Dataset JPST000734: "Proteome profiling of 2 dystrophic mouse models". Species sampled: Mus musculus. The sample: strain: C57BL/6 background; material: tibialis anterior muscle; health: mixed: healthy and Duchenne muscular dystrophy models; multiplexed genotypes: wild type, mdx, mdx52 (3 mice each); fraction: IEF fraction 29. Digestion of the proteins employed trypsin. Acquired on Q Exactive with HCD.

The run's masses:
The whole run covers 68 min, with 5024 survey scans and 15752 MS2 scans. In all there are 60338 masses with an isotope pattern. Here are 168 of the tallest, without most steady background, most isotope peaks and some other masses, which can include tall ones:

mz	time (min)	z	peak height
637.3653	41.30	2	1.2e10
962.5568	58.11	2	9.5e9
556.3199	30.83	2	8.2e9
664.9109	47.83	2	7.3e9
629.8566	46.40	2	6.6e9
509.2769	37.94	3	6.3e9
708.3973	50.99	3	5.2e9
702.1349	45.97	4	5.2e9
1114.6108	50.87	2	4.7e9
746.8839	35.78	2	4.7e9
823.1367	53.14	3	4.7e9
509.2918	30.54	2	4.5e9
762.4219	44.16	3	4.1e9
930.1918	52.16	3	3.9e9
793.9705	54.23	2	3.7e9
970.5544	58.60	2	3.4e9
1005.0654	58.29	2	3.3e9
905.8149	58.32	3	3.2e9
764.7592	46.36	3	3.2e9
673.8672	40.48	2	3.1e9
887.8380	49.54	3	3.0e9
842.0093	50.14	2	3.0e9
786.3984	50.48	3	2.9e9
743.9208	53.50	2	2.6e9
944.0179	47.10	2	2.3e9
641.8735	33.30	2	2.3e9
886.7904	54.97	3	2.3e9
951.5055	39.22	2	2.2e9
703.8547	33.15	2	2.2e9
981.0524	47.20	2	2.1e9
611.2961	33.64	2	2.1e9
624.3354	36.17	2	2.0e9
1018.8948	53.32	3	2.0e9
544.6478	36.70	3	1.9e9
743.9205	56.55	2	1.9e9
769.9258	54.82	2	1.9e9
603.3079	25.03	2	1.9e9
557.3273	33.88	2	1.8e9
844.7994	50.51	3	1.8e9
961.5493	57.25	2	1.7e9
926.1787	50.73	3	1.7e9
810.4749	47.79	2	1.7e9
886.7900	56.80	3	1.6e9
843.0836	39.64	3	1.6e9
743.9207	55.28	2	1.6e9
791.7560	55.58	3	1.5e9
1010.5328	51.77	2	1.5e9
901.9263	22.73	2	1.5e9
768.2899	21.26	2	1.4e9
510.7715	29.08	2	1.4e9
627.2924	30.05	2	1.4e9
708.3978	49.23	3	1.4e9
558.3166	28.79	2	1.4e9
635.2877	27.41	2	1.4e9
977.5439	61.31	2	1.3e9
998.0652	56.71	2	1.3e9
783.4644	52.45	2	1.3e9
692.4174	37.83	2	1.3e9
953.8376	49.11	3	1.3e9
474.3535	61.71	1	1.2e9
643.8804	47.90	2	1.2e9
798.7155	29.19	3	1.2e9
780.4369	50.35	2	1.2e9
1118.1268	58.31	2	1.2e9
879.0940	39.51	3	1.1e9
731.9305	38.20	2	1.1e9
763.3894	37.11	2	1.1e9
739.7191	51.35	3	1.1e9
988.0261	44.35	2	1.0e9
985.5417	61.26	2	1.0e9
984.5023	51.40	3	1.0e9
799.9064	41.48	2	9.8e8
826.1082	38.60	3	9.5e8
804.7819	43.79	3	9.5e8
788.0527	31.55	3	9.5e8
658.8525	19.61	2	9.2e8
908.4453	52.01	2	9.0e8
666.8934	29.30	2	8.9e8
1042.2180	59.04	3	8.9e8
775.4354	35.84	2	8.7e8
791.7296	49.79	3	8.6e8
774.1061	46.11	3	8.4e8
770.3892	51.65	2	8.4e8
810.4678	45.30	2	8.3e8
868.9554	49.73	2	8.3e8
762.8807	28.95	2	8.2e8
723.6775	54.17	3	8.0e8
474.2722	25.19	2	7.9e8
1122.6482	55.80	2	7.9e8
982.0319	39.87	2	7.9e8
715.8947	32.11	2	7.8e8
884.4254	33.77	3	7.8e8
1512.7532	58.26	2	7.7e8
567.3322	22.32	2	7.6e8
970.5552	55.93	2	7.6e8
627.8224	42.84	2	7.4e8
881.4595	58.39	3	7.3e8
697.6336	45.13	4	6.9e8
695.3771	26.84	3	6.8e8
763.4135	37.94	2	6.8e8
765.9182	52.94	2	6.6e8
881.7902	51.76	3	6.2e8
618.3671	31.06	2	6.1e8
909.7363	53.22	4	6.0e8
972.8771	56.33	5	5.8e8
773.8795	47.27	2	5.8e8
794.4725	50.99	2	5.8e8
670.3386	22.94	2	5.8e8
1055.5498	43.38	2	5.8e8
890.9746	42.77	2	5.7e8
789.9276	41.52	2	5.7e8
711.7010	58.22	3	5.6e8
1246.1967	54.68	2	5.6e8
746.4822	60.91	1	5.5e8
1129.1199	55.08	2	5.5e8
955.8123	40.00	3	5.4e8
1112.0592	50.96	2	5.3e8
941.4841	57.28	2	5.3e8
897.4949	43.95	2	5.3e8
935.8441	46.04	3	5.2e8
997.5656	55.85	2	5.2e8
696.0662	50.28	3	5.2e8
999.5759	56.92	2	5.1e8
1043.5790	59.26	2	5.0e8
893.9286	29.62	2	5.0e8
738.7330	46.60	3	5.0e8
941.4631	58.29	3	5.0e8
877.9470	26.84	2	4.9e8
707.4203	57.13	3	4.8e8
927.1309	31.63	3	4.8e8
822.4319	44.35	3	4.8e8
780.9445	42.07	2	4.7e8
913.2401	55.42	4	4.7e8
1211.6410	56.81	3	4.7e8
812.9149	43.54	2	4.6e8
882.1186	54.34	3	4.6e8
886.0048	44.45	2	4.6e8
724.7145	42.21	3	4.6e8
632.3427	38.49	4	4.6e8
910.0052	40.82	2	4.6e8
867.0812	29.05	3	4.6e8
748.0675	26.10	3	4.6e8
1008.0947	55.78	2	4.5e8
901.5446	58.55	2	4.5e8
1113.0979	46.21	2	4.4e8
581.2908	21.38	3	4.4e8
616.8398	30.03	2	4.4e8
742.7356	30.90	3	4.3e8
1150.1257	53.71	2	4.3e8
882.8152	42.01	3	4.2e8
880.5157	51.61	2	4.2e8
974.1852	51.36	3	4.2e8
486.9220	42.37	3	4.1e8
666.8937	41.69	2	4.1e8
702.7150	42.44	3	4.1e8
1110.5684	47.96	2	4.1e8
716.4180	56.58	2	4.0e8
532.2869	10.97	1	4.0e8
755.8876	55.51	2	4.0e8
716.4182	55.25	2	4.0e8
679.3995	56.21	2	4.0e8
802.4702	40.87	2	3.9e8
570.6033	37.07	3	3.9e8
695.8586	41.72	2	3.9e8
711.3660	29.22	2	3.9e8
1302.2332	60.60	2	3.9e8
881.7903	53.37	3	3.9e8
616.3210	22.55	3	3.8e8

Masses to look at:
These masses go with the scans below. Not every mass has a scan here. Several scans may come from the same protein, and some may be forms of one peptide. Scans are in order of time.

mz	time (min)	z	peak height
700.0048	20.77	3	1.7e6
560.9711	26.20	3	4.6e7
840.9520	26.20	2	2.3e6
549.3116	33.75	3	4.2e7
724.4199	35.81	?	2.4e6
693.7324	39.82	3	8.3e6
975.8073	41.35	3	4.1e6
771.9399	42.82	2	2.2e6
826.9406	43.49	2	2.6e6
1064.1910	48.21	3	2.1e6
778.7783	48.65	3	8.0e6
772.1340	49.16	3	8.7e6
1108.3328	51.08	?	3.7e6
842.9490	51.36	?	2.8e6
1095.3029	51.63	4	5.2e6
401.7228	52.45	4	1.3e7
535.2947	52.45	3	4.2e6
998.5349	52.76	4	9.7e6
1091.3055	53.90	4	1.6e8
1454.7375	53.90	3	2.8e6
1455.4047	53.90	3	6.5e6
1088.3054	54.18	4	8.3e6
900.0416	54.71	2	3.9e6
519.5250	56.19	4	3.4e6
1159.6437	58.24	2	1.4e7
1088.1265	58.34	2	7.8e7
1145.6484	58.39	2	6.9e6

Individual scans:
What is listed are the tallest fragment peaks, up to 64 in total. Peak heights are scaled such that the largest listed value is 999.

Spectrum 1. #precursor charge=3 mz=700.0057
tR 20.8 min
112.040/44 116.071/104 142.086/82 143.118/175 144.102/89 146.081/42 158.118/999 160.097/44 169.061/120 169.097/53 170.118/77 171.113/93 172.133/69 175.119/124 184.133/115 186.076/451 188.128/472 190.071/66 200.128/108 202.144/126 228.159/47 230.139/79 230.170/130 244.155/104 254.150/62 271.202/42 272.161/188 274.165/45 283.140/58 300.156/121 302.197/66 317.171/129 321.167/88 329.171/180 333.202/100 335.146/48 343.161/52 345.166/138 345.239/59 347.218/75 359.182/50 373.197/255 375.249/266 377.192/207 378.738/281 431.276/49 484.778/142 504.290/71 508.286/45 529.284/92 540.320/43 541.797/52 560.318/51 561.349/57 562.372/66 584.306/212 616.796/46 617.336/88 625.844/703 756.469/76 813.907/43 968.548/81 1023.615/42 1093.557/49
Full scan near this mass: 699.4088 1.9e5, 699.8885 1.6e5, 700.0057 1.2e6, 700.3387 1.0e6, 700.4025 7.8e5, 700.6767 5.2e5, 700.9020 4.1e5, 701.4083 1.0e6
Possible identities: {"[+42.0106]-SGLGDSSSDPANPDSHK[+229.1629]R": "90%"}
From: Nuclear receptor coactivator 1 (Ncoa1, P70365)
Explained peaks: b2-H2O (169.061) | y1 (175.119) | whole tag (230.170) | a3 (272.161) | int(PAN) (283.140) | b3 (300.156) | int(GLGD) (343.161) | y4^2 (378.738) | y6^2 (484.778) | y7^2 (541.797) | y9-NH3^2 (617.336) | y9^2 (625.844) | y4 (756.469) | y13^2 (813.907) | y6 (968.548)

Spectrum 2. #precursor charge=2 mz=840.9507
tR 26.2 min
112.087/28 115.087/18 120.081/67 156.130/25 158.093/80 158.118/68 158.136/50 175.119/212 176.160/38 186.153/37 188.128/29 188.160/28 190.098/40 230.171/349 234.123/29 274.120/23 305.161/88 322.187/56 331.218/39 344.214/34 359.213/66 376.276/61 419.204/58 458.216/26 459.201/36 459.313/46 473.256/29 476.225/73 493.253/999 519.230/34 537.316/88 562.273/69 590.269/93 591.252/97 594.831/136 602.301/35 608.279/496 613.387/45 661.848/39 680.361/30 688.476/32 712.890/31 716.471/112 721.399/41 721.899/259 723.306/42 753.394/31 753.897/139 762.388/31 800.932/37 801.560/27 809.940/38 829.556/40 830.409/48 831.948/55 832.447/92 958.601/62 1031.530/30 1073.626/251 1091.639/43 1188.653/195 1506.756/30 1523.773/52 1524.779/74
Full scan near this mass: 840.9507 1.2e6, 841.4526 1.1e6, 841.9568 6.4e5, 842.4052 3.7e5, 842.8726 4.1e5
Possible identities: {"[+229.1629]-EK[+229.1629]IEDN[+0.9840]GNFR": "99%"}
From: Major urinary protein 11 (Mup11, P04938) (or a close relative)
Explained peaks: R-NH3 immonium (112.087) | F immonium (120.081) | y1-NH3 (158.093) | y1 (175.119) | whole tag (230.171) | y2-NH3 (305.161) | y2 (322.187) | a1 (331.218) | b1 (359.213) | y3-NH3 (419.204) | y4-NH3 (476.225) | y4 (493.253) | b5^2 (537.316) | y5-NH3 (591.252) | b6^2 (594.831) | y5 (608.279) | y9^2 (661.848) | b8^2 (680.361) | a2 (688.476) | b2 (716.471) | y6 (723.306) | b9^2 (753.897) | a3 (801.560) | b3 (829.556) | precursor-H2O^2 (831.948) | precursor-NH3^2 (832.447) | b4 (958.601) | b5 (1073.626) | b6 (1188.653)

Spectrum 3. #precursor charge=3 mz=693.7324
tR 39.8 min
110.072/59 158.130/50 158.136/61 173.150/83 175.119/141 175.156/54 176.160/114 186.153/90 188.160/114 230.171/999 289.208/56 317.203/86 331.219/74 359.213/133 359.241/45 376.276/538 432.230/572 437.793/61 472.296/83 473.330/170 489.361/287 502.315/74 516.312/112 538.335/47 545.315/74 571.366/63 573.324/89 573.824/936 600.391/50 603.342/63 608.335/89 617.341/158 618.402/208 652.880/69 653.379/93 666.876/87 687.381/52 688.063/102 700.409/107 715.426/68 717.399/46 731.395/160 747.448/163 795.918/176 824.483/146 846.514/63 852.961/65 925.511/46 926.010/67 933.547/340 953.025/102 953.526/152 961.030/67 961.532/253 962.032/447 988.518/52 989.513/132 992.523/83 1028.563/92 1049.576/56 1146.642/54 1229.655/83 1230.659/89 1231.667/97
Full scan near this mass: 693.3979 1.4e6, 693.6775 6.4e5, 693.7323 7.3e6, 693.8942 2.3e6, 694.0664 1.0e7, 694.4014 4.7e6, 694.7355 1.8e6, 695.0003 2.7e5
Possible identities: {"[+229.1629]-SDLK[+229.1629]EDSVEELK[+229.1629]": "99%"}
From: RNA polymerase II-associated protein 3 (Rpap3, Q9D706)
Explained peaks: whole tag (230.171) | a1 (289.208) | b1 (317.203) | y1 (376.276) | b2 (432.230) | y2 (489.361) | b5^2 (516.312) | b3 (545.315) | b6^2 (573.824) | y3-H2O (600.391) | b7-H2O^2 (608.335) | b7^2 (617.341) | y3 (618.402) | b8^2 (666.876) | precursor-NH3^3 (688.063) | b9^2 (731.395) | y4 (747.448) | b10^2 (795.918) | y10^2 (824.483) | y5 (846.514) | y6 (933.547) | b6 (1146.642)
Probably mixed in: [+229.1629]-ELVEAQELAR (2+, m/z 693.89): y1 (175.119) | y3 (359.241) | b2 (472.296) | b3 (571.366) | y6 (687.381) | b4 (700.409)

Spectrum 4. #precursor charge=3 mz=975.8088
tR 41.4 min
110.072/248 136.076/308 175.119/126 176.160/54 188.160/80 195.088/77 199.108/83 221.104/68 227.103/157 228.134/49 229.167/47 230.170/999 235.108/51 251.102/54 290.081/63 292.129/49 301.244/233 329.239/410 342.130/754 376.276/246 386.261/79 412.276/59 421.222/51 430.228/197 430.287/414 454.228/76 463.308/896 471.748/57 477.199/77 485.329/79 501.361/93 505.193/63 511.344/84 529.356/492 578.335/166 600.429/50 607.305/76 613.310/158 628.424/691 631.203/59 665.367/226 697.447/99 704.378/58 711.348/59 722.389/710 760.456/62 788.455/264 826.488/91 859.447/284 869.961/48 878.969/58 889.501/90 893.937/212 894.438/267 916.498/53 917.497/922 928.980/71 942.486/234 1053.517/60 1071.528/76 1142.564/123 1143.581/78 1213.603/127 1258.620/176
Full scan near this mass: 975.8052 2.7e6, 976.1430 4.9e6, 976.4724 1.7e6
Possible identities: {"[+229.1629]-VTVVC[+57.0215]EPEDYAGVAAEM[+15.9949]HGSDSK[+229.1629]": "99%"}
From: Bifunctional purine biosynthesis protein ATIC (Atic, Q9CWJ9)
Explained peaks: H immonium (110.072) | Y immonium (136.076) | int(HG) (195.088) | int(EP-CO) (199.108) | int(EP) (227.103) | int(AGV) (228.134) | whole tag (230.170) | int(YA) (235.108) | int(C[+57.0215]E) (290.081) | int(YAG) (292.129) | a1 (301.244) | b1 (329.239) | int(PED) (342.130) | y1 (376.276) | b2-H2O (412.276) | y6-H2O^2 (421.222) | y6^2 (430.228) | b2 (430.287) | y2 (463.308) | a3 (501.361) | int(PEDY) (505.193) | b3-H2O (511.344) | b3 (529.356) | y3 (578.335) | a4 (600.429) | b4 (628.424) | y4 (665.367) | y5-H2O (704.378) | y5 (722.389) | a5 (760.456) | b5 (788.455) | y6 (859.447) | a6 (889.501) | b6 (917.497) | y7-CH4SO (942.486) | y8-CH4SO (1071.528) | y9-CH4SO (1142.564) | y10-CH4SO (1213.603) | b9 (1258.620)

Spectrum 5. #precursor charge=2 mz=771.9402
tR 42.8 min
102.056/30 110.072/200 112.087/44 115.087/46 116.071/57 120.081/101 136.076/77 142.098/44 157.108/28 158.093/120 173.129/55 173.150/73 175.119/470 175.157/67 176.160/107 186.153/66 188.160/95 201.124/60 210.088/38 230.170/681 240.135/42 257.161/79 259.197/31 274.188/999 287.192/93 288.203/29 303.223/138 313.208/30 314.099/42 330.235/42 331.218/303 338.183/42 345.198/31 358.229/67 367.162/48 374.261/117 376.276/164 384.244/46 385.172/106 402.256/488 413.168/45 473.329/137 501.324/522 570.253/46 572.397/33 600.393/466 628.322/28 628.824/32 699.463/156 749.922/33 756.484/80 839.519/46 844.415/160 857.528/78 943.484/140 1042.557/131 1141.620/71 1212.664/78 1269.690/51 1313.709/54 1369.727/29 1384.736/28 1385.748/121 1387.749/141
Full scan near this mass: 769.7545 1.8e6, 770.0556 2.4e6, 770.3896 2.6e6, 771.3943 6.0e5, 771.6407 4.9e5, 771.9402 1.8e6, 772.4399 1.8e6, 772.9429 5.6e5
Possible identities: {"[+229.1629]-TAVVVGTVTD[-18.0106]DVR": "40%", "[+229.1629]-TAVVVGTVTDD[-18.0106]VR": "40%", "[+229.1629]-TAVVVGTVT[-18.0106]DDVR": "5%"}
The fragments leave the site open.
From: Large ribosomal subunit protein eL18 (Rpl18, P35980)
Explained peaks (top candidate): R-NH3 immonium (112.087) | y1-H2O (157.108) | y1-NH3 (158.093) | int(TV-CO) (173.129) | y1 (175.119) | int(TV) (201.124) | whole tag (230.170) | y2-NH3 (257.161) | y2 (274.188) | a1 (303.223) | int(TD[-18.0106]D) (314.099) | b1 (331.218) | a2 (374.261) | b2-H2O (384.244) | b2 (402.256) | int(VTD[-18.0106]D) (413.168) | a3 (473.329) | b3 (501.324) | y5-NH3 (570.253) | a4 (572.397) | b4 (600.393) | b5 (699.463) | b6 (756.484) | b7-H2O (839.519) | y8 (844.415) | b7 (857.528) | y9 (943.484) | y10 (1042.557) | y11 (1141.620) | y12 (1212.664) | b11 (1269.690)

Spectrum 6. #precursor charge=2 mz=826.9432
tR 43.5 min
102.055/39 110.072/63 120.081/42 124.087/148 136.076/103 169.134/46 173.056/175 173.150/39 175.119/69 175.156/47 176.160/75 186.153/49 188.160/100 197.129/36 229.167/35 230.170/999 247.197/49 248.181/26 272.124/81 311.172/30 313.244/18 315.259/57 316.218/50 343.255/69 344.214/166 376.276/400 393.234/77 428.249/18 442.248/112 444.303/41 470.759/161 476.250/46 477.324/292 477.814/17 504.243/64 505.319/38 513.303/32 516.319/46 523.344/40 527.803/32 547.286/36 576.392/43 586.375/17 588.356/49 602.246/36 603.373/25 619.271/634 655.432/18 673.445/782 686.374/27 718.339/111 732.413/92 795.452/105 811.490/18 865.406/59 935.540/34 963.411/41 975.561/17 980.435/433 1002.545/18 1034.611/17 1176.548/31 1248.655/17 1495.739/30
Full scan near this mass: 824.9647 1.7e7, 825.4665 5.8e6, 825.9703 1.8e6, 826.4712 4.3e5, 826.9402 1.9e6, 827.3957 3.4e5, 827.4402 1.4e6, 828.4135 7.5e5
Possible identities: {"[+229.1629]-NC[+57.0215]DVFDPVTK[+229.1629]": "99%"}
From: Influenza virus NS1A-binding protein homolog (Ivns1abp, Q920Q8)
Explained peaks: F immonium (120.081) | int(PV-CO) (169.134) | int(PV) (197.129) | whole tag (230.170) | a1 (316.218) | b1 (344.214) | y1 (376.276) | a2 (476.250) | y2 (477.324) | b2 (504.243) | y3 (576.392) | b3-NH3 (602.246) | b3 (619.271) | y4-H2O (655.432) | y4 (673.445) | b4 (718.339) | b5 (865.406) | y6 (935.540) | b6-NH3 (963.411) | b6 (980.435) | y7 (1034.611) | b8 (1176.548)

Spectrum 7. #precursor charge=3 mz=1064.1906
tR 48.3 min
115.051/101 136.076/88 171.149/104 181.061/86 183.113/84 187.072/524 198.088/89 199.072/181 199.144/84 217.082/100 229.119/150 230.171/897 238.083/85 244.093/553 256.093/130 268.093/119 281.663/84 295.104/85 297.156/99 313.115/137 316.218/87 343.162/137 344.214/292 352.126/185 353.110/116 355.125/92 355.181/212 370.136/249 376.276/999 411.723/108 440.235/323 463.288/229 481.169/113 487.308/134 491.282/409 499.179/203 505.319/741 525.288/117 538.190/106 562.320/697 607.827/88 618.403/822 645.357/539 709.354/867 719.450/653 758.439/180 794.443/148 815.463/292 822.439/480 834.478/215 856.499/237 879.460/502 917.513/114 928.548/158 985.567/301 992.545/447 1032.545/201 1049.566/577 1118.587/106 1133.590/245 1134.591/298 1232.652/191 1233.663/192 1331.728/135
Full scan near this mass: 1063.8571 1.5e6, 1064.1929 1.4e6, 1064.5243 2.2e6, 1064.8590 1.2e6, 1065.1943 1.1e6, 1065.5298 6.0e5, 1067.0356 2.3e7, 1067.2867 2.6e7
Possible identities: {"[+229.1629]-NFAM[+15.9949]IGLGC[+57.0215]GEDGEITVTDMDTIEK[+229.1629]": "99%"}
From: Ubiquitin-like modifier-activating enzyme 1 Y (Uba1y, P31254)
Explained peaks: int(GE) (187.072) | int(TD-H2O) (199.072) | int(TD) (217.082) | whole tag (230.171) | a1 (316.218) | b1 (344.214) | y1 (376.276) | a2 (463.288) | y2-H2O (487.308) | b2 (491.282) | y2 (505.319) | b3 (562.320) | y3 (618.403) | b4-CH4SO (645.357) | b4 (709.354) | y4 (719.450) | b5-CH4SO (758.439) | a5 (794.443) | b6-CH4SO (815.463) | b5 (822.439) | y5 (834.478) | b6 (879.460) | b7-CH4SO (928.548) | b8-CH4SO (985.567) | b7 (992.545) | b8-NH3 (1032.545) | b8 (1049.566)

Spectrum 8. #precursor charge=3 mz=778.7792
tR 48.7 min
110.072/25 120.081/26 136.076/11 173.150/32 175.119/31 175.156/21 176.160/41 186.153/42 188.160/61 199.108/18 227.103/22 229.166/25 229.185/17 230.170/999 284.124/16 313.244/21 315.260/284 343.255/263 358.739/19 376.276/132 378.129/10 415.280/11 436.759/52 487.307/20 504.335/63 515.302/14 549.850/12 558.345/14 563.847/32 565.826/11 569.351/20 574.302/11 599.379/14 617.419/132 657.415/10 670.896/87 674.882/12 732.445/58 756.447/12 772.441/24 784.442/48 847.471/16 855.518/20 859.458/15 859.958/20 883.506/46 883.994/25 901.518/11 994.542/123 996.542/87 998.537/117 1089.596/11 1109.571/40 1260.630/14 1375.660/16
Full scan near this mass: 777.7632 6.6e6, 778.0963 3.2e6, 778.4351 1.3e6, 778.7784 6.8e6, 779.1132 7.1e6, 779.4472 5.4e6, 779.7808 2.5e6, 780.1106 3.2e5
Possible identities: {"[+229.1629]-IPEGE[+14.0157]K[+229.1629]VDFDDIQK[+229.1629]": "85%"}
From: Troponin T, fast skeletal muscle (Tnnt3, Q9QZ47)
Explained peaks: F immonium (120.081) | int(PE-CO) (199.108) | int(PE) (227.103) | whole tag (230.170) | int(PEG) (284.124) | a1 (315.260) | b1 (343.255) | y1 (376.276) | int(DFD) (378.129) | y2-NH3 (487.307) | y2 (504.335) | int(GE[+14.0157]K[+229.1629]) (558.345) | b6^2 (563.847) | b3 (569.351) | y3 (617.419) | int(GE[+14.0157]K[+229.1629]V) (657.415) | b8^2 (670.896) | y4 (732.445) | int(PEGE[+14.0157]K[+229.1629]) (784.442) | y5 (847.471) | b11^2 (859.458) | b11^2+i (859.958) | int(PEGE[+14.0157]K[+229.1629]V) (883.506) | y6 (994.542) | y13^2 (996.542) | y7 (1109.571)

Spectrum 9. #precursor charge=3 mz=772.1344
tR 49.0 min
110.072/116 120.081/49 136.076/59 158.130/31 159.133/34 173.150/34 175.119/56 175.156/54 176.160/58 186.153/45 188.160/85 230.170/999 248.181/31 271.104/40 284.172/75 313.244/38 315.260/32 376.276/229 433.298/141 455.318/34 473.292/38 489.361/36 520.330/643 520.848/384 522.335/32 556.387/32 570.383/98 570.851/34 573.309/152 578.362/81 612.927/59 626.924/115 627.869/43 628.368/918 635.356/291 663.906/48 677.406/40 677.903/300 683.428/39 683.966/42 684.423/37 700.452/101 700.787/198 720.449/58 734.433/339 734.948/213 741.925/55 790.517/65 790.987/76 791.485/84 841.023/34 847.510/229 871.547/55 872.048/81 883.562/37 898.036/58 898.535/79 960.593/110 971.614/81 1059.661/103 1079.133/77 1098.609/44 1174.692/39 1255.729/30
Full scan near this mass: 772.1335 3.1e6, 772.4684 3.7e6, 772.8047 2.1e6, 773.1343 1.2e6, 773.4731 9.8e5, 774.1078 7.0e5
Possible identities: {"[+229.1629]-DK[+100.0160]PLK[+229.1629]DVIIVDSGK[+229.1629]": "85%"}
From: Peptidyl-prolyl cis-trans isomerase B (Ppib, P24369)
Explained peaks: whole tag (230.170) | y1 (376.276) | y2 (433.298) | int(K[+229.1629]D) (473.292) | y3 (520.330) | b5^2 (570.851) | b2 (573.309) | b6^2 (628.368) | y4 (635.356) | b7^2 (677.903) | int(PLK[+229.1629]D) (683.428) | b9^2 (790.987) | b9^2+i (791.485) | y6 (847.510) | y12^2 (871.547) | y12^2+i (872.048) | b11^2 (898.036) | b11^2+i (898.535) | y7 (960.593) | y8 (1059.661) | y9 (1174.692) | b6 (1255.729)

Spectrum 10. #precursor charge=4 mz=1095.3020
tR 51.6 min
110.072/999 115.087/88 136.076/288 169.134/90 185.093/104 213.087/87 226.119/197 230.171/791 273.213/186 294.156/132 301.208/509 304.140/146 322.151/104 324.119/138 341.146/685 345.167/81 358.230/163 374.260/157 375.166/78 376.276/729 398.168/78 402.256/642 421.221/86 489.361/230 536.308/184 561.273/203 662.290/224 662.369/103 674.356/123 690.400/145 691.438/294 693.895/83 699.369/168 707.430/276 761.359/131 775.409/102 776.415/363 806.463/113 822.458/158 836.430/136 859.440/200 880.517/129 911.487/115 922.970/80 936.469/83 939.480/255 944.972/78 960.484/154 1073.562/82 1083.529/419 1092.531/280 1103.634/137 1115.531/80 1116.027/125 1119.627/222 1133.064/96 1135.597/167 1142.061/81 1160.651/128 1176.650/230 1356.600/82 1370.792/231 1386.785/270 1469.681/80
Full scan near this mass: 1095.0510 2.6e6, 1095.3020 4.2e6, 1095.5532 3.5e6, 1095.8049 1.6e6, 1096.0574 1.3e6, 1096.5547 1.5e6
Possible identities: {"[+229.1629]-ATPYNYPVPVRDDGNMPDVPSHPQDPLGPSLDW[+31.9898]LK[+229.1629]": "40%"}
From: NADH dehydrogenase [ubiquinone] 1 alpha subcomplex subunit 3 (Ndufa3, Q9CQ91), if the peptide is right
Explained peaks: H immonium (110.072) | Y immonium (136.076) | int(PS) (185.093) | int(PD) (213.087) | int(PQ) (226.119) | whole tag (230.171) | a1 (273.213) | b1 (301.208) | int(PSH-H2O) (304.140) | int(PSH) (322.151) | int(PQD) (341.146) | a2 (374.260) | int(PYN) (375.166) | y1 (376.276) | b2 (402.256) | int(VPSH) (421.221) | y2 (489.361) | int(PSHPQD) (662.290) | b4 (662.369) | y3-NH3 (690.400) | y10^2 (693.895) | y3 (707.430) | b5 (776.415) | y4 (822.458) | b13^2 (859.440) | a6 (911.487) | b15-NH3^2 (936.469) | b6 (939.480) | b15^2 (944.972) | y7 (1119.627) | b8 (1135.597) | y8 (1176.650) | y10 (1386.785)

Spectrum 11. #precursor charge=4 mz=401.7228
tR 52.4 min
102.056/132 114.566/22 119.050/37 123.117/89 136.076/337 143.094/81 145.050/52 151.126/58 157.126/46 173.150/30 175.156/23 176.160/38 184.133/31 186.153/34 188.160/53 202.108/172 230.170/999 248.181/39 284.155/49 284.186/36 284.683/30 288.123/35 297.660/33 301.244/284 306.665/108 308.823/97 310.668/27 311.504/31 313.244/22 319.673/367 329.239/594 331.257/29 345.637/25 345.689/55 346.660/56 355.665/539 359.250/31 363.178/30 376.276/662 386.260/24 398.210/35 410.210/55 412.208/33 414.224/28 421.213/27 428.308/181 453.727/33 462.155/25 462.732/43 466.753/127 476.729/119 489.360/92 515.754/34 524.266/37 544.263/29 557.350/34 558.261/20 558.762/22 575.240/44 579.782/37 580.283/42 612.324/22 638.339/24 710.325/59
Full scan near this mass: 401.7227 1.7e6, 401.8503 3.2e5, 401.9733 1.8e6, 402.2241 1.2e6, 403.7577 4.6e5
Possible identities: unassigned

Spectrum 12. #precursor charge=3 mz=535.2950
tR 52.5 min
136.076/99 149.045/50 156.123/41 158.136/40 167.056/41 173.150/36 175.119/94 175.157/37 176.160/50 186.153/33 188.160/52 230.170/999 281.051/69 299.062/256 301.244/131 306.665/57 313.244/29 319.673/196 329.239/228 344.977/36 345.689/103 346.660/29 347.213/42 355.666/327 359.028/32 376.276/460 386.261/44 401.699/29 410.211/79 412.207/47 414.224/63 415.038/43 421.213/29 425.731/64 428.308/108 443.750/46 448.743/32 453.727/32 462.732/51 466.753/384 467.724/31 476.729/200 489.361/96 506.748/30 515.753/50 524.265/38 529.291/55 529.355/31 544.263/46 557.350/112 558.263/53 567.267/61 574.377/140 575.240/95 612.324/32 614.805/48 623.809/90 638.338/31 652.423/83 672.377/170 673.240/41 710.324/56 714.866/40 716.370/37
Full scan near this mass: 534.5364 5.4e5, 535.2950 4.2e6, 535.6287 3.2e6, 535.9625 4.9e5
Possible identities: unidentified

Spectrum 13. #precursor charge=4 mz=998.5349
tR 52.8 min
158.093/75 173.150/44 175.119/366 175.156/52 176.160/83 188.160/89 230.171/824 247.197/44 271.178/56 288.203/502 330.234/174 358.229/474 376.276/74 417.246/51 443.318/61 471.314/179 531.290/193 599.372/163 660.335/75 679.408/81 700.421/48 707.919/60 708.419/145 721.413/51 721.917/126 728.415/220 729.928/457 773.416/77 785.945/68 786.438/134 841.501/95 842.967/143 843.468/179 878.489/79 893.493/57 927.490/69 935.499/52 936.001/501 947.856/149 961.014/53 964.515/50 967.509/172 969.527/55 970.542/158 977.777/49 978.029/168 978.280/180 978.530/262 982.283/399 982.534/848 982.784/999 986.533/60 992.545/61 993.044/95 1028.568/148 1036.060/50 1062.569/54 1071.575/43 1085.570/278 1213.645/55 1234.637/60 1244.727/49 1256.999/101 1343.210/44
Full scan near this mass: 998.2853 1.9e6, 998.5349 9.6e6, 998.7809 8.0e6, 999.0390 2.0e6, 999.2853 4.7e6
Possible identities: {"[+229.1629]-QLQELEDK[+229.1629]QNADISAM[+15.9949]QDTINK[+229.1629]LENELR selected as M+1": "98%"}
From: Neurofilament light polypeptide (Nefl, P08551)
Explained peaks: y1-NH3 (158.093) | y1 (175.119) | whole tag (230.171) | y2-NH3 (271.178) | y2 (288.203) | a1 (330.234) | b1 (358.229) | y3 (417.246) | a2 (443.318) | b2 (471.314) | y4 (531.290) | b3 (599.372) | y5 (660.335) | y9^2 (679.408) | a4 (700.421) | y10-NH3^2 (721.413) | b8^2 (721.917) | b4 (728.415) | y10^2 (729.928) | y6 (773.416) | b9^2 (785.945) | b5 (841.501) | b10^2 (842.967) | b10^2+i (843.468) | b11^2 (878.489) | b12-NH3^2 (927.490) | b12^2 (936.001) | b6 (970.542) | precursor-CH4SO^4 (982.283) | precursor-CH4SO^4+i (982.534) | precursor-CH4SO^4+2i (982.784) | b13^2 (992.545) | b13^2+i (993.044) | b14^2 (1036.060) | b15-H2O^2 (1062.569) | b15^2 (1071.575) | b7 (1085.570) | y8 (1244.727)

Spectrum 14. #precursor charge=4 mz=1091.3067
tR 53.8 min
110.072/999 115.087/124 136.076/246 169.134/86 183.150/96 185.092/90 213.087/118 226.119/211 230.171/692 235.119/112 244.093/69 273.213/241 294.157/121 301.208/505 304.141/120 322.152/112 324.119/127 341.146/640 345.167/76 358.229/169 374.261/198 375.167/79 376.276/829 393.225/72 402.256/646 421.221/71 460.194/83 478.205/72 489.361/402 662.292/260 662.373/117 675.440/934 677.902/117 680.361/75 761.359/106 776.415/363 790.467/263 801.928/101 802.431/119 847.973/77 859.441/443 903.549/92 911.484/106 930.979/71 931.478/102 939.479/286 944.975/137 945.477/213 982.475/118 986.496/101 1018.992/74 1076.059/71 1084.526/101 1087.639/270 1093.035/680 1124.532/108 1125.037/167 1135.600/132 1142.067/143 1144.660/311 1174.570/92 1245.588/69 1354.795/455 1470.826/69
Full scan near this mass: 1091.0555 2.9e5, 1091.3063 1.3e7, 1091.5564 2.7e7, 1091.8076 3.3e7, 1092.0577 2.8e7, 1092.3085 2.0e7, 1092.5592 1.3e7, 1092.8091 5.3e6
Possible identities: {"[+229.1629]-ATPYNYPVPVRDDGNM[+15.9949]PDVPSHPQDPLGPSLDWLK[+229.1629]": "99%"}
From: NADH dehydrogenase [ubiquinone] 1 alpha subcomplex subunit 3 (Ndufa3, Q9CQ91)
Explained peaks: H immonium (110.072) | Y immonium (136.076) | int(PS) (185.092) | int(PD) (213.087) | int(PQ) (226.119) | whole tag (230.171) | int(HP) (235.119) | int(QD) (244.093) | a1 (273.213) | b1 (301.208) | int(PSH-H2O) (304.141) | int(PSH) (322.152) | int(PQD) (341.146) | a2 (374.261) | int(PYN) (375.167) | y1 (376.276) | b2 (402.256) | int(VPSH) (421.221) | int(HPQD) (478.205) | y2 (489.361) | int(PSHPQD) (662.292) | b4 (662.373) | y3 (675.440) | y10^2 (677.902) | b5 (776.415) | y4 (790.467) | b12^2 (801.928) | b12^2+i (802.431) | y13^2 (847.973) | b13^2 (859.441) | y5 (903.549) | a6 (911.484) | b6 (939.479) | b15^2 (944.975) | b15^2+i (945.477) | y7 (1087.639) | b18^2 (1124.532) | b18^2+i (1125.037) | b8 (1135.600) | y8 (1144.660) | y10 (1354.795)

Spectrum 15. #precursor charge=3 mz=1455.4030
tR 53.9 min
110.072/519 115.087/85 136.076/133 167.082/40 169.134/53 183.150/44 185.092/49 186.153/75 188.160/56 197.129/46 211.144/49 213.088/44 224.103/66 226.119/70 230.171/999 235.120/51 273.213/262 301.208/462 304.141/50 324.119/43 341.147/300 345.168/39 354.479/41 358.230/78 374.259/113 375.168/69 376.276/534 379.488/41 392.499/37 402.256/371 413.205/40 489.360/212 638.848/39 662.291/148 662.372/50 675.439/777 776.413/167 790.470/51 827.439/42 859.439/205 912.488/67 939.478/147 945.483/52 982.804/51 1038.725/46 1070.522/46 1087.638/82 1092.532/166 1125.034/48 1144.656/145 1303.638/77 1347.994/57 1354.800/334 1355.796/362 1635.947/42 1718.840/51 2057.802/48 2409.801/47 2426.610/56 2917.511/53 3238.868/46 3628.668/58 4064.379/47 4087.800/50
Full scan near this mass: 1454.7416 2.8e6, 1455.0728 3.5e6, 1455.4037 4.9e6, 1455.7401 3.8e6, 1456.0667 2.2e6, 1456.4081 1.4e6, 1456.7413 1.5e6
Possible identities: {"[+229.1629]-ATPYNYPVPVRDDGN[+0.9840]M[+15.9949]PDVPSHPQDPLGPSLDWLK[+229.1629] selected as M+1": "80%", "[+229.1629]-ATPYNYPVPVRDDGNM[+15.9949]PDVPSHPQDPLGPSLDWLK[+229.1629] selected as M+2": "5%"}
Either deamidation, or the instrument picked a heavier isotope.
From: NADH dehydrogenase [ubiquinone] 1 alpha subcomplex subunit 3 (Ndufa3, Q9CQ91)
Explained peaks (top candidate): H immonium (110.072) | Y immonium (136.076) | int(PS-H2O) (167.082) | int(PV-CO) (169.134) | int(PL-CO) (183.150) | int(PS) (185.092) | int(PV) (197.129) | int(PL) (211.144) | int(PD) (213.088) | int(PQ) (226.119) | whole tag (230.171) | int(HP) (235.120) | a1 (273.213) | b1 (301.208) | int(PQD) (341.147) | a2 (374.259) | int(PYN) (375.168) | y1 (376.276) | b2 (402.256) | int(PSLD) (413.205) | y2 (489.360) | int(PSHPQD) (662.291) | b4 (662.372) | y3 (675.439) | b5 (776.413) | y4 (790.470) | b13^2 (859.439) | b6 (939.478) | y7 (1087.638) | b18^2 (1125.034) | y8 (1144.656) | y10 (1354.800) | y10+i (1355.796)

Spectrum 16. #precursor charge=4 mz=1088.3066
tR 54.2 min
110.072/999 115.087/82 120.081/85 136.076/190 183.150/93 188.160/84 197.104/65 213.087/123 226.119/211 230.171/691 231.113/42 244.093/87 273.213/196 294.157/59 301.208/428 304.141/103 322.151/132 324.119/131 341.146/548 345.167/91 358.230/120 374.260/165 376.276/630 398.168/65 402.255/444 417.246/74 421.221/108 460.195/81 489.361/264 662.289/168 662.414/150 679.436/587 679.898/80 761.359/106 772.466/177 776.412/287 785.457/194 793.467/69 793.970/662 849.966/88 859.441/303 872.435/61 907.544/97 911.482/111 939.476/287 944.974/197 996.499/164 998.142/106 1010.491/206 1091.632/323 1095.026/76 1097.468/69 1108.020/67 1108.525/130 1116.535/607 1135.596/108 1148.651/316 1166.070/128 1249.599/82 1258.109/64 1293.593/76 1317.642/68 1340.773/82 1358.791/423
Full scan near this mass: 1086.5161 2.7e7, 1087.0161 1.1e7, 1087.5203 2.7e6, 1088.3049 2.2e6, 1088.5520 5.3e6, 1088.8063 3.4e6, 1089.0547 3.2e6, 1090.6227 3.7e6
Against scan 14, the neutral mass is about 12.00 Da lighter. Shared peaks include that scan's b2, b5, b6, b8, b13^2, b15^2, y1 and y2.
Possible identities: {"[+229.1629]-ATPYNYPVPVRDDGNMPDVPSHPQDPLGPSLDW[+3.9949]LK[+229.1629]": "90%"}
From: NADH dehydrogenase [ubiquinone] 1 alpha subcomplex subunit 3 (Ndufa3, Q9CQ91)
Explained peaks: H immonium (110.072) | Y immonium (136.076) | int(PD) (213.087) | int(PQ) (226.119) | whole tag (230.171) | int(QD) (244.093) | a1 (273.213) | b1 (301.208) | int(PSH-H2O) (304.141) | int(PSH) (322.151) | int(PQD) (341.146) | a2 (374.260) | y1 (376.276) | b2 (402.255) | int(VPSH) (421.221) | y2 (489.361) | int(PSHPQD) (662.289) | y3-NH3 (662.414) | y3 (679.436) | y10^2 (679.898) | b5 (776.412) | y13^2 (849.966) | b13^2 (859.441) | y5 (907.544) | a6 (911.482) | b6 (939.476) | b15^2 (944.974) | b25^3 (998.142) | b16^2 (1010.491) | y7 (1091.632) | b18-NH3^2 (1108.020) | b18-NH3^2+i (1108.525) | b18^2 (1116.535) | b8 (1135.596) | y8 (1148.651) | b19^2 (1166.070) | b21-NH3^2 (1249.599) | b21^2 (1258.109) | b22-H2O^2 (1317.642) | y10-H2O (1340.773) | y10 (1358.791)

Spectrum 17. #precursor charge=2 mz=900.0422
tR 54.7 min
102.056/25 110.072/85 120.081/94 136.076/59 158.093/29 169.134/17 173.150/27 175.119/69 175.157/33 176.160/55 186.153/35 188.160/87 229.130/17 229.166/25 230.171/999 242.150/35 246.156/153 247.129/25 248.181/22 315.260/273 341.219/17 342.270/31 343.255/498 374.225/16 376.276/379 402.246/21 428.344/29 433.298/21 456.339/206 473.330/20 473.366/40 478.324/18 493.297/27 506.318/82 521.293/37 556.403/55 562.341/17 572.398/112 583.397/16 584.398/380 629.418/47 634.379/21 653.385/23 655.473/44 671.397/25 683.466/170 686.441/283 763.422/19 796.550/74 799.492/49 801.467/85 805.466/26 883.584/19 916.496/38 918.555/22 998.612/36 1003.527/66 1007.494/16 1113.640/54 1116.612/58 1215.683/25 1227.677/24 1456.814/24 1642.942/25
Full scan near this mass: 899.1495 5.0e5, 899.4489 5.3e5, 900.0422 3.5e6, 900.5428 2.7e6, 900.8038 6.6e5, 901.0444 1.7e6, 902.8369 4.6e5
Possible identities: {"[+229.1629]-ILQVLSDDGGPVK[+229.1629]": "99%"}
From: Z-DNA-binding protein 1 (Zbp1, Q9QY24)
Explained peaks: whole tag (230.171) | int(LQ) (242.150) | a1 (315.260) | int(LQV) (341.219) | b1 (343.255) | y1 (376.276) | a2 (428.344) | b2 (456.339) | a3 (556.403) | y3 (572.398) | b3 (584.398) | y4 (629.418) | a4 (655.473) | b4 (683.466) | y5 (686.441) | b5 (796.550) | y6 (801.467) | b6 (883.584) | y7 (916.496) | b7 (998.612) | y8 (1003.527) | b8 (1113.640) | y9 (1116.612) | y10 (1215.683) | b10 (1227.677) | y12 (1456.814)

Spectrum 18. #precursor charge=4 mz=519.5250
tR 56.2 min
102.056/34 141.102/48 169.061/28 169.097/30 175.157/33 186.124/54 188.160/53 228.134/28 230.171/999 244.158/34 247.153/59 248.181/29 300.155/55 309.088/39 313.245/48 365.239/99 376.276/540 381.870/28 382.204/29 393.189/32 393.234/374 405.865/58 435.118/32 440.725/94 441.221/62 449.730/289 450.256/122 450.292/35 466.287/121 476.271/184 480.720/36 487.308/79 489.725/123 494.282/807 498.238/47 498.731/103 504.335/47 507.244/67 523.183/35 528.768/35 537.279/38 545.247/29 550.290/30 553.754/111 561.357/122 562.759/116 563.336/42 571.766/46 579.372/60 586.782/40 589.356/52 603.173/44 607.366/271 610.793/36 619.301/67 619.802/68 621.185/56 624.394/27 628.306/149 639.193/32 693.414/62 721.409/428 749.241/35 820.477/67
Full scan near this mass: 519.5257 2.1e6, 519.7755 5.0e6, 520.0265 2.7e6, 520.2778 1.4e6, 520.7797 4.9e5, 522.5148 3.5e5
Possible identities: {"[+229.1629]-YTLNVLEDLGEGQK[+229.1629] plus a calcium ion in place of two protons (+37.947 Da), site not determined": "90%"}
From: Plastin-3 (Pls3, Q99K51)
Explained peaks: E immonium (102.056) | int(LN) (228.134) | whole tag (230.171) | y2-NH3^2 (244.158) | a1 (365.239) | y1 (376.276) | y5^2 (393.189) | b1 (393.234) | y6-H2O^2 (440.725) | y6-NH3^2 (441.221) | y6^2 (449.730) | a2 (466.287) | b2-H2O (476.271) | y2-NH3 (487.308) | b2 (494.282) | y7-H2O^2 (498.238) | y7-NH3^2 (498.731) | y2 (504.335) | y7^2 (507.244) | y3 (561.357) | y8-H2O^2 (562.759) | y8^2 (571.766) | a3 (579.372) | b3-H2O (589.356) | b3 (607.366) | y9-H2O^2 (619.301) | y9-H2O^2+i (619.802) | y9^2 (628.306) | a4 (693.414) | b4 (721.409) | b5 (820.477)

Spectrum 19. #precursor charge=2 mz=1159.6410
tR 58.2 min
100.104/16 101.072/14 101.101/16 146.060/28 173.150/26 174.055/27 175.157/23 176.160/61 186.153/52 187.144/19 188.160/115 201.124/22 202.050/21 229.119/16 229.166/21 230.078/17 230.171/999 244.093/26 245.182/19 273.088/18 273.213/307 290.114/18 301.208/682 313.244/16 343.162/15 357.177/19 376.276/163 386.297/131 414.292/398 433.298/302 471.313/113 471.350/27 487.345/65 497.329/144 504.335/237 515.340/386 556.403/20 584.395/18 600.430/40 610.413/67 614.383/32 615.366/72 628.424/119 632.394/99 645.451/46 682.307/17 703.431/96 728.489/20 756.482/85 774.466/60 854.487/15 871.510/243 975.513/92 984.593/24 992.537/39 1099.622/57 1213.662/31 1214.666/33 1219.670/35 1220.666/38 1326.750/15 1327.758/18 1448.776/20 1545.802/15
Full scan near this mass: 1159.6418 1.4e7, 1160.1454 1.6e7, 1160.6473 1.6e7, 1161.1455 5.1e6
Possible identities: {"[+229.1629]-ALTLQDLDNIW[+31.9898]AAQAGK[+229.1629]": "90%"}
From: Ubiquitin carboxyl-terminal hydrolase 9X (Usp9x, P70398)
Explained peaks: Q immonium (101.072) | int(DL-CO) (201.124) | int(DL) (229.119) | int(DN) (230.078) | whole tag (230.171) | int(QD) (244.093) | a1 (273.213) | int(W[+31.9898]A) (290.114) | b1 (301.208) | int(LDN) (343.162) | int(LQD) (357.177) | y1 (376.276) | a2 (386.297) | b2 (414.292) | y2 (433.298) | a3 (487.345) | b3-H2O (497.329) | y3 (504.335) | b3 (515.340) | a4 (600.430) | b4-H2O (610.413) | y4-H2O (614.383) | y4-NH3 (615.366) | b4 (628.424) | y4 (632.394) | y5 (703.431) | a5 (728.489) | b5 (756.482) | y6 (774.466) | b6-NH3 (854.487) | b6 (871.510) | y7-NH3 (975.513) | b7 (984.593) | y7 (992.537) | b8 (1099.622) | b9 (1213.662) | b9+i (1214.666) | y9 (1219.670) | y9+i (1220.666) | b10 (1326.750) | b10+i (1327.758)

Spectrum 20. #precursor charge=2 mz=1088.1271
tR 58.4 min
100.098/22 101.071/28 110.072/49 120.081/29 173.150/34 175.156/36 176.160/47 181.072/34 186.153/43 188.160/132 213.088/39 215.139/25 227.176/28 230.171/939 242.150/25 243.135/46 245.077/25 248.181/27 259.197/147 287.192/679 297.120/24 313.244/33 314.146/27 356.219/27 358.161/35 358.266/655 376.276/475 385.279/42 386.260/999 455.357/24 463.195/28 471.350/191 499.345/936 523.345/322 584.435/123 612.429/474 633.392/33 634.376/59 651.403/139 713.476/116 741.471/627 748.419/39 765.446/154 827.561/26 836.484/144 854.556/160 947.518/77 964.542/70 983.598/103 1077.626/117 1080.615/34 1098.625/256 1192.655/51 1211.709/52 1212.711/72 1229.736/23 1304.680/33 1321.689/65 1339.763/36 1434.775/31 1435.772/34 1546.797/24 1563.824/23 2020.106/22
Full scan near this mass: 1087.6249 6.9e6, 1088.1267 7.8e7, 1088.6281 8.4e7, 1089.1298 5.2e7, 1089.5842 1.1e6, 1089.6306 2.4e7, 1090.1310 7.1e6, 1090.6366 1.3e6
Possible identities: {"[+229.1629]-GVLLEIEDLQANQFK[+229.1629]": "99%"}
From: Ras GTPase-activating-like protein IQGAP1 (Iqgap1, Q9JKF1)
Explained peaks: Q immonium (101.071) | F immonium (120.081) | int(LE-CO) (215.139) | int(LL) (227.176) | whole tag (230.171) | int(LQ) (242.150) | int(LE) (243.135) | int(ED) (245.077) | a1 (259.197) | b1 (287.192) | int(QAN) (314.146) | int(LLE) (356.219) | int(IED) (358.161) | a2 (358.266) | y1 (376.276) | b2 (386.260) | a3 (471.350) | b3 (499.345) | y2 (523.345) | a4 (584.435) | b4 (612.429) | y3-H2O (633.392) | y3-NH3 (634.376) | y3 (651.403) | a5 (713.476) | b5 (741.471) | y4-NH3 (748.419) | y4 (765.446) | y5 (836.484) | b6 (854.556) | y6-NH3 (947.518) | y6 (964.542) | b7 (983.598) | y7 (1077.626) | b8-H2O (1080.615) | b8 (1098.625) | y8 (1192.655) | b9 (1211.709) | b9+i (1212.711) | y9-NH3 (1304.680) | y9 (1321.689) | b10 (1339.763) | y10 (1434.775) | y10+i (1435.772) | y11-NH3 (1546.797) | y11 (1563.824)

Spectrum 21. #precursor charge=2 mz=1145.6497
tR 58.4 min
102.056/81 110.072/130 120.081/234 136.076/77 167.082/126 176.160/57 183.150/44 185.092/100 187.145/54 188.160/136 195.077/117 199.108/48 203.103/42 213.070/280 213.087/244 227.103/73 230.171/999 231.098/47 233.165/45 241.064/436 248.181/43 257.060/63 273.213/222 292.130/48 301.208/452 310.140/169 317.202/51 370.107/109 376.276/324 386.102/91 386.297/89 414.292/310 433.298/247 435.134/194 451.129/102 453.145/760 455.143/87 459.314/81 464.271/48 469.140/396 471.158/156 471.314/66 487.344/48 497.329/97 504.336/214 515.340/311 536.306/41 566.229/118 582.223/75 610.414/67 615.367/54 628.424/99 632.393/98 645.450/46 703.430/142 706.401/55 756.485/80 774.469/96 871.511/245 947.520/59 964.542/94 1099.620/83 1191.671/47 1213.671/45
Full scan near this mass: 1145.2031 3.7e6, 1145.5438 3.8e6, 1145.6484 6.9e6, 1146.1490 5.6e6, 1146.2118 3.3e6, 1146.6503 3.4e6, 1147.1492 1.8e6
Compared with scan 19, the neutral mass is about 27.98 Da lighter. The peaks in common include scan 19's b8, b9, y1, y2, y3, y4, y5 and y6. Shifted by that mass: scan 19's y7 to 964.542, y9 to 1191.671.
Possible identities: {"[+229.1629]-ALTLQDLDNIW[+3.9949]AAQAGK[+229.1629]": "90%"}
From: Ubiquitin carboxyl-terminal hydrolase 9X (Usp9x, P70398)
Explained peaks: whole tag (230.171) | a1 (273.213) | b1 (301.208) | y1 (376.276) | a2 (386.297) | b2 (414.292) | y2 (433.298) | a3 (487.344) | b3-H2O (497.329) | y3 (504.336) | b3 (515.340) | b4-H2O (610.414) | y4-NH3 (615.367) | b4 (628.424) | y4 (632.393) | y5 (703.430) | b5 (756.485) | y6 (774.469) | b6 (871.511) | y7-NH3 (947.520) | y7 (964.542) | b8 (1099.620) | y9 (1191.671) | b9 (1213.671)

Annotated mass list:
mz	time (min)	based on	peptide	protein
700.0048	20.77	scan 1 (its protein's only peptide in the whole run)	[+42.0106]-SGLGDSSSDPANPDSHK[+229.1629]R	Ncoa1 (rests on one peptide)
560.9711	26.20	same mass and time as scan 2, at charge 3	[+229.1629]-EK[+229.1629]IEDN[+0.9840]GNFR	Mup11 (or a close relative)
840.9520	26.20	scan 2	[+229.1629]-EK[+229.1629]IEDN[+0.9840]GNFR	Mup11 (or a close relative)
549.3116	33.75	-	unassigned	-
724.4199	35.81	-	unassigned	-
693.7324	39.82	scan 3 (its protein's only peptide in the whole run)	[+229.1629]-SDLK[+229.1629]EDSVEELK[+229.1629]	Rpap3 (rests on one peptide)
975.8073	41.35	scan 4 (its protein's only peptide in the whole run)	[+229.1629]-VTVVC[+57.0215]EPEDYAGVAAEM[+15.9949]HGSDSK[+229.1629]	Atic (rests on one peptide)
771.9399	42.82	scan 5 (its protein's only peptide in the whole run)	[+229.1629]-TAVVVGTVTD[-18.0106]DVR (site uncertain)	Rpl18 (rests on one peptide)
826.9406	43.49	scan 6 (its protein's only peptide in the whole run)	[+229.1629]-NC[+57.0215]DVFDPVTK[+229.1629]	Ivns1abp (rests on one peptide)
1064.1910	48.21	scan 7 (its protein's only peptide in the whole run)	[+229.1629]-NFAM[+15.9949]IGLGC[+57.0215]GEDGEITVTDMDTIEK[+229.1629]	Uba1y (rests on one peptide)
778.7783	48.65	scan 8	[+229.1629]-IPEGE[+14.0157]K[+229.1629]VDFDDIQK[+229.1629]	Tnnt3
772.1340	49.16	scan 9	[+229.1629]-DK[+100.0160]PLK[+229.1629]DVIIVDSGK[+229.1629]	Ppib
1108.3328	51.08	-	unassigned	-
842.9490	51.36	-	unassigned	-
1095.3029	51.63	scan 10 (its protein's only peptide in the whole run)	[+229.1629]-ATPYNYPVPVRDDGNMPDVPSHPQDPLGPSLDW[+31.9898]LK[+229.1629] (only a guess)	Ndufa3, if the peptide is right (rests on one peptide)
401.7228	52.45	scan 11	unassigned	-
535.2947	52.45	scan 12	unassigned	-
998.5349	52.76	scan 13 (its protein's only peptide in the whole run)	[+229.1629]-QLQELEDK[+229.1629]QNADISAM[+15.9949]QDTINK[+229.1629]LENELR selected as M+1	Nefl (rests on one peptide)
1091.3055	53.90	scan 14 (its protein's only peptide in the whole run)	[+229.1629]-ATPYNYPVPVRDDGNM[+15.9949]PDVPSHPQDPLGPSLDWLK[+229.1629]	Ndufa3 (rests on one peptide)
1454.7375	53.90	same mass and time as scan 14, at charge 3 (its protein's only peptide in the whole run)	[+229.1629]-ATPYNYPVPVRDDGNM[+15.9949]PDVPSHPQDPLGPSLDWLK[+229.1629]	Ndufa3 (rests on one peptide)
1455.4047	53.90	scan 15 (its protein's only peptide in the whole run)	[+229.1629]-ATPYNYPVPVRDDGN[+0.9840]M[+15.9949]PDVPSHPQDPLGPSLDWLK[+229.1629] selected as M+1 (uncertain)	Ndufa3 (rests on one peptide)
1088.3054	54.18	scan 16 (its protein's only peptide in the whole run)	[+229.1629]-ATPYNYPVPVRDDGNMPDVPSHPQDPLGPSLDW[+3.9949]LK[+229.1629]	Ndufa3 (rests on one peptide)
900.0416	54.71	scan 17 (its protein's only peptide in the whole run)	[+229.1629]-ILQVLSDDGGPVK[+229.1629]	Zbp1 (rests on one peptide)
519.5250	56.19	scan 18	[+229.1629]-YTLNVLEDLGEGQK[+229.1629] + a calcium ion in place of two protons (+37.947 Da) (site open)	Pls3
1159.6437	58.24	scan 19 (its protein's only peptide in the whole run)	[+229.1629]-ALTLQDLDNIW[+31.9898]AAQAGK[+229.1629]	Usp9x (rests on one peptide)
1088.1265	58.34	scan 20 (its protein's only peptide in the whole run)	[+229.1629]-GVLLEIEDLQANQFK[+229.1629]	Iqgap1 (rests on one peptide)
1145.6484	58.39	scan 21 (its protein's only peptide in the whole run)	[+229.1629]-ALTLQDLDNIW[+3.9949]AAQAGK[+229.1629]	Usp9x (rests on one peptide)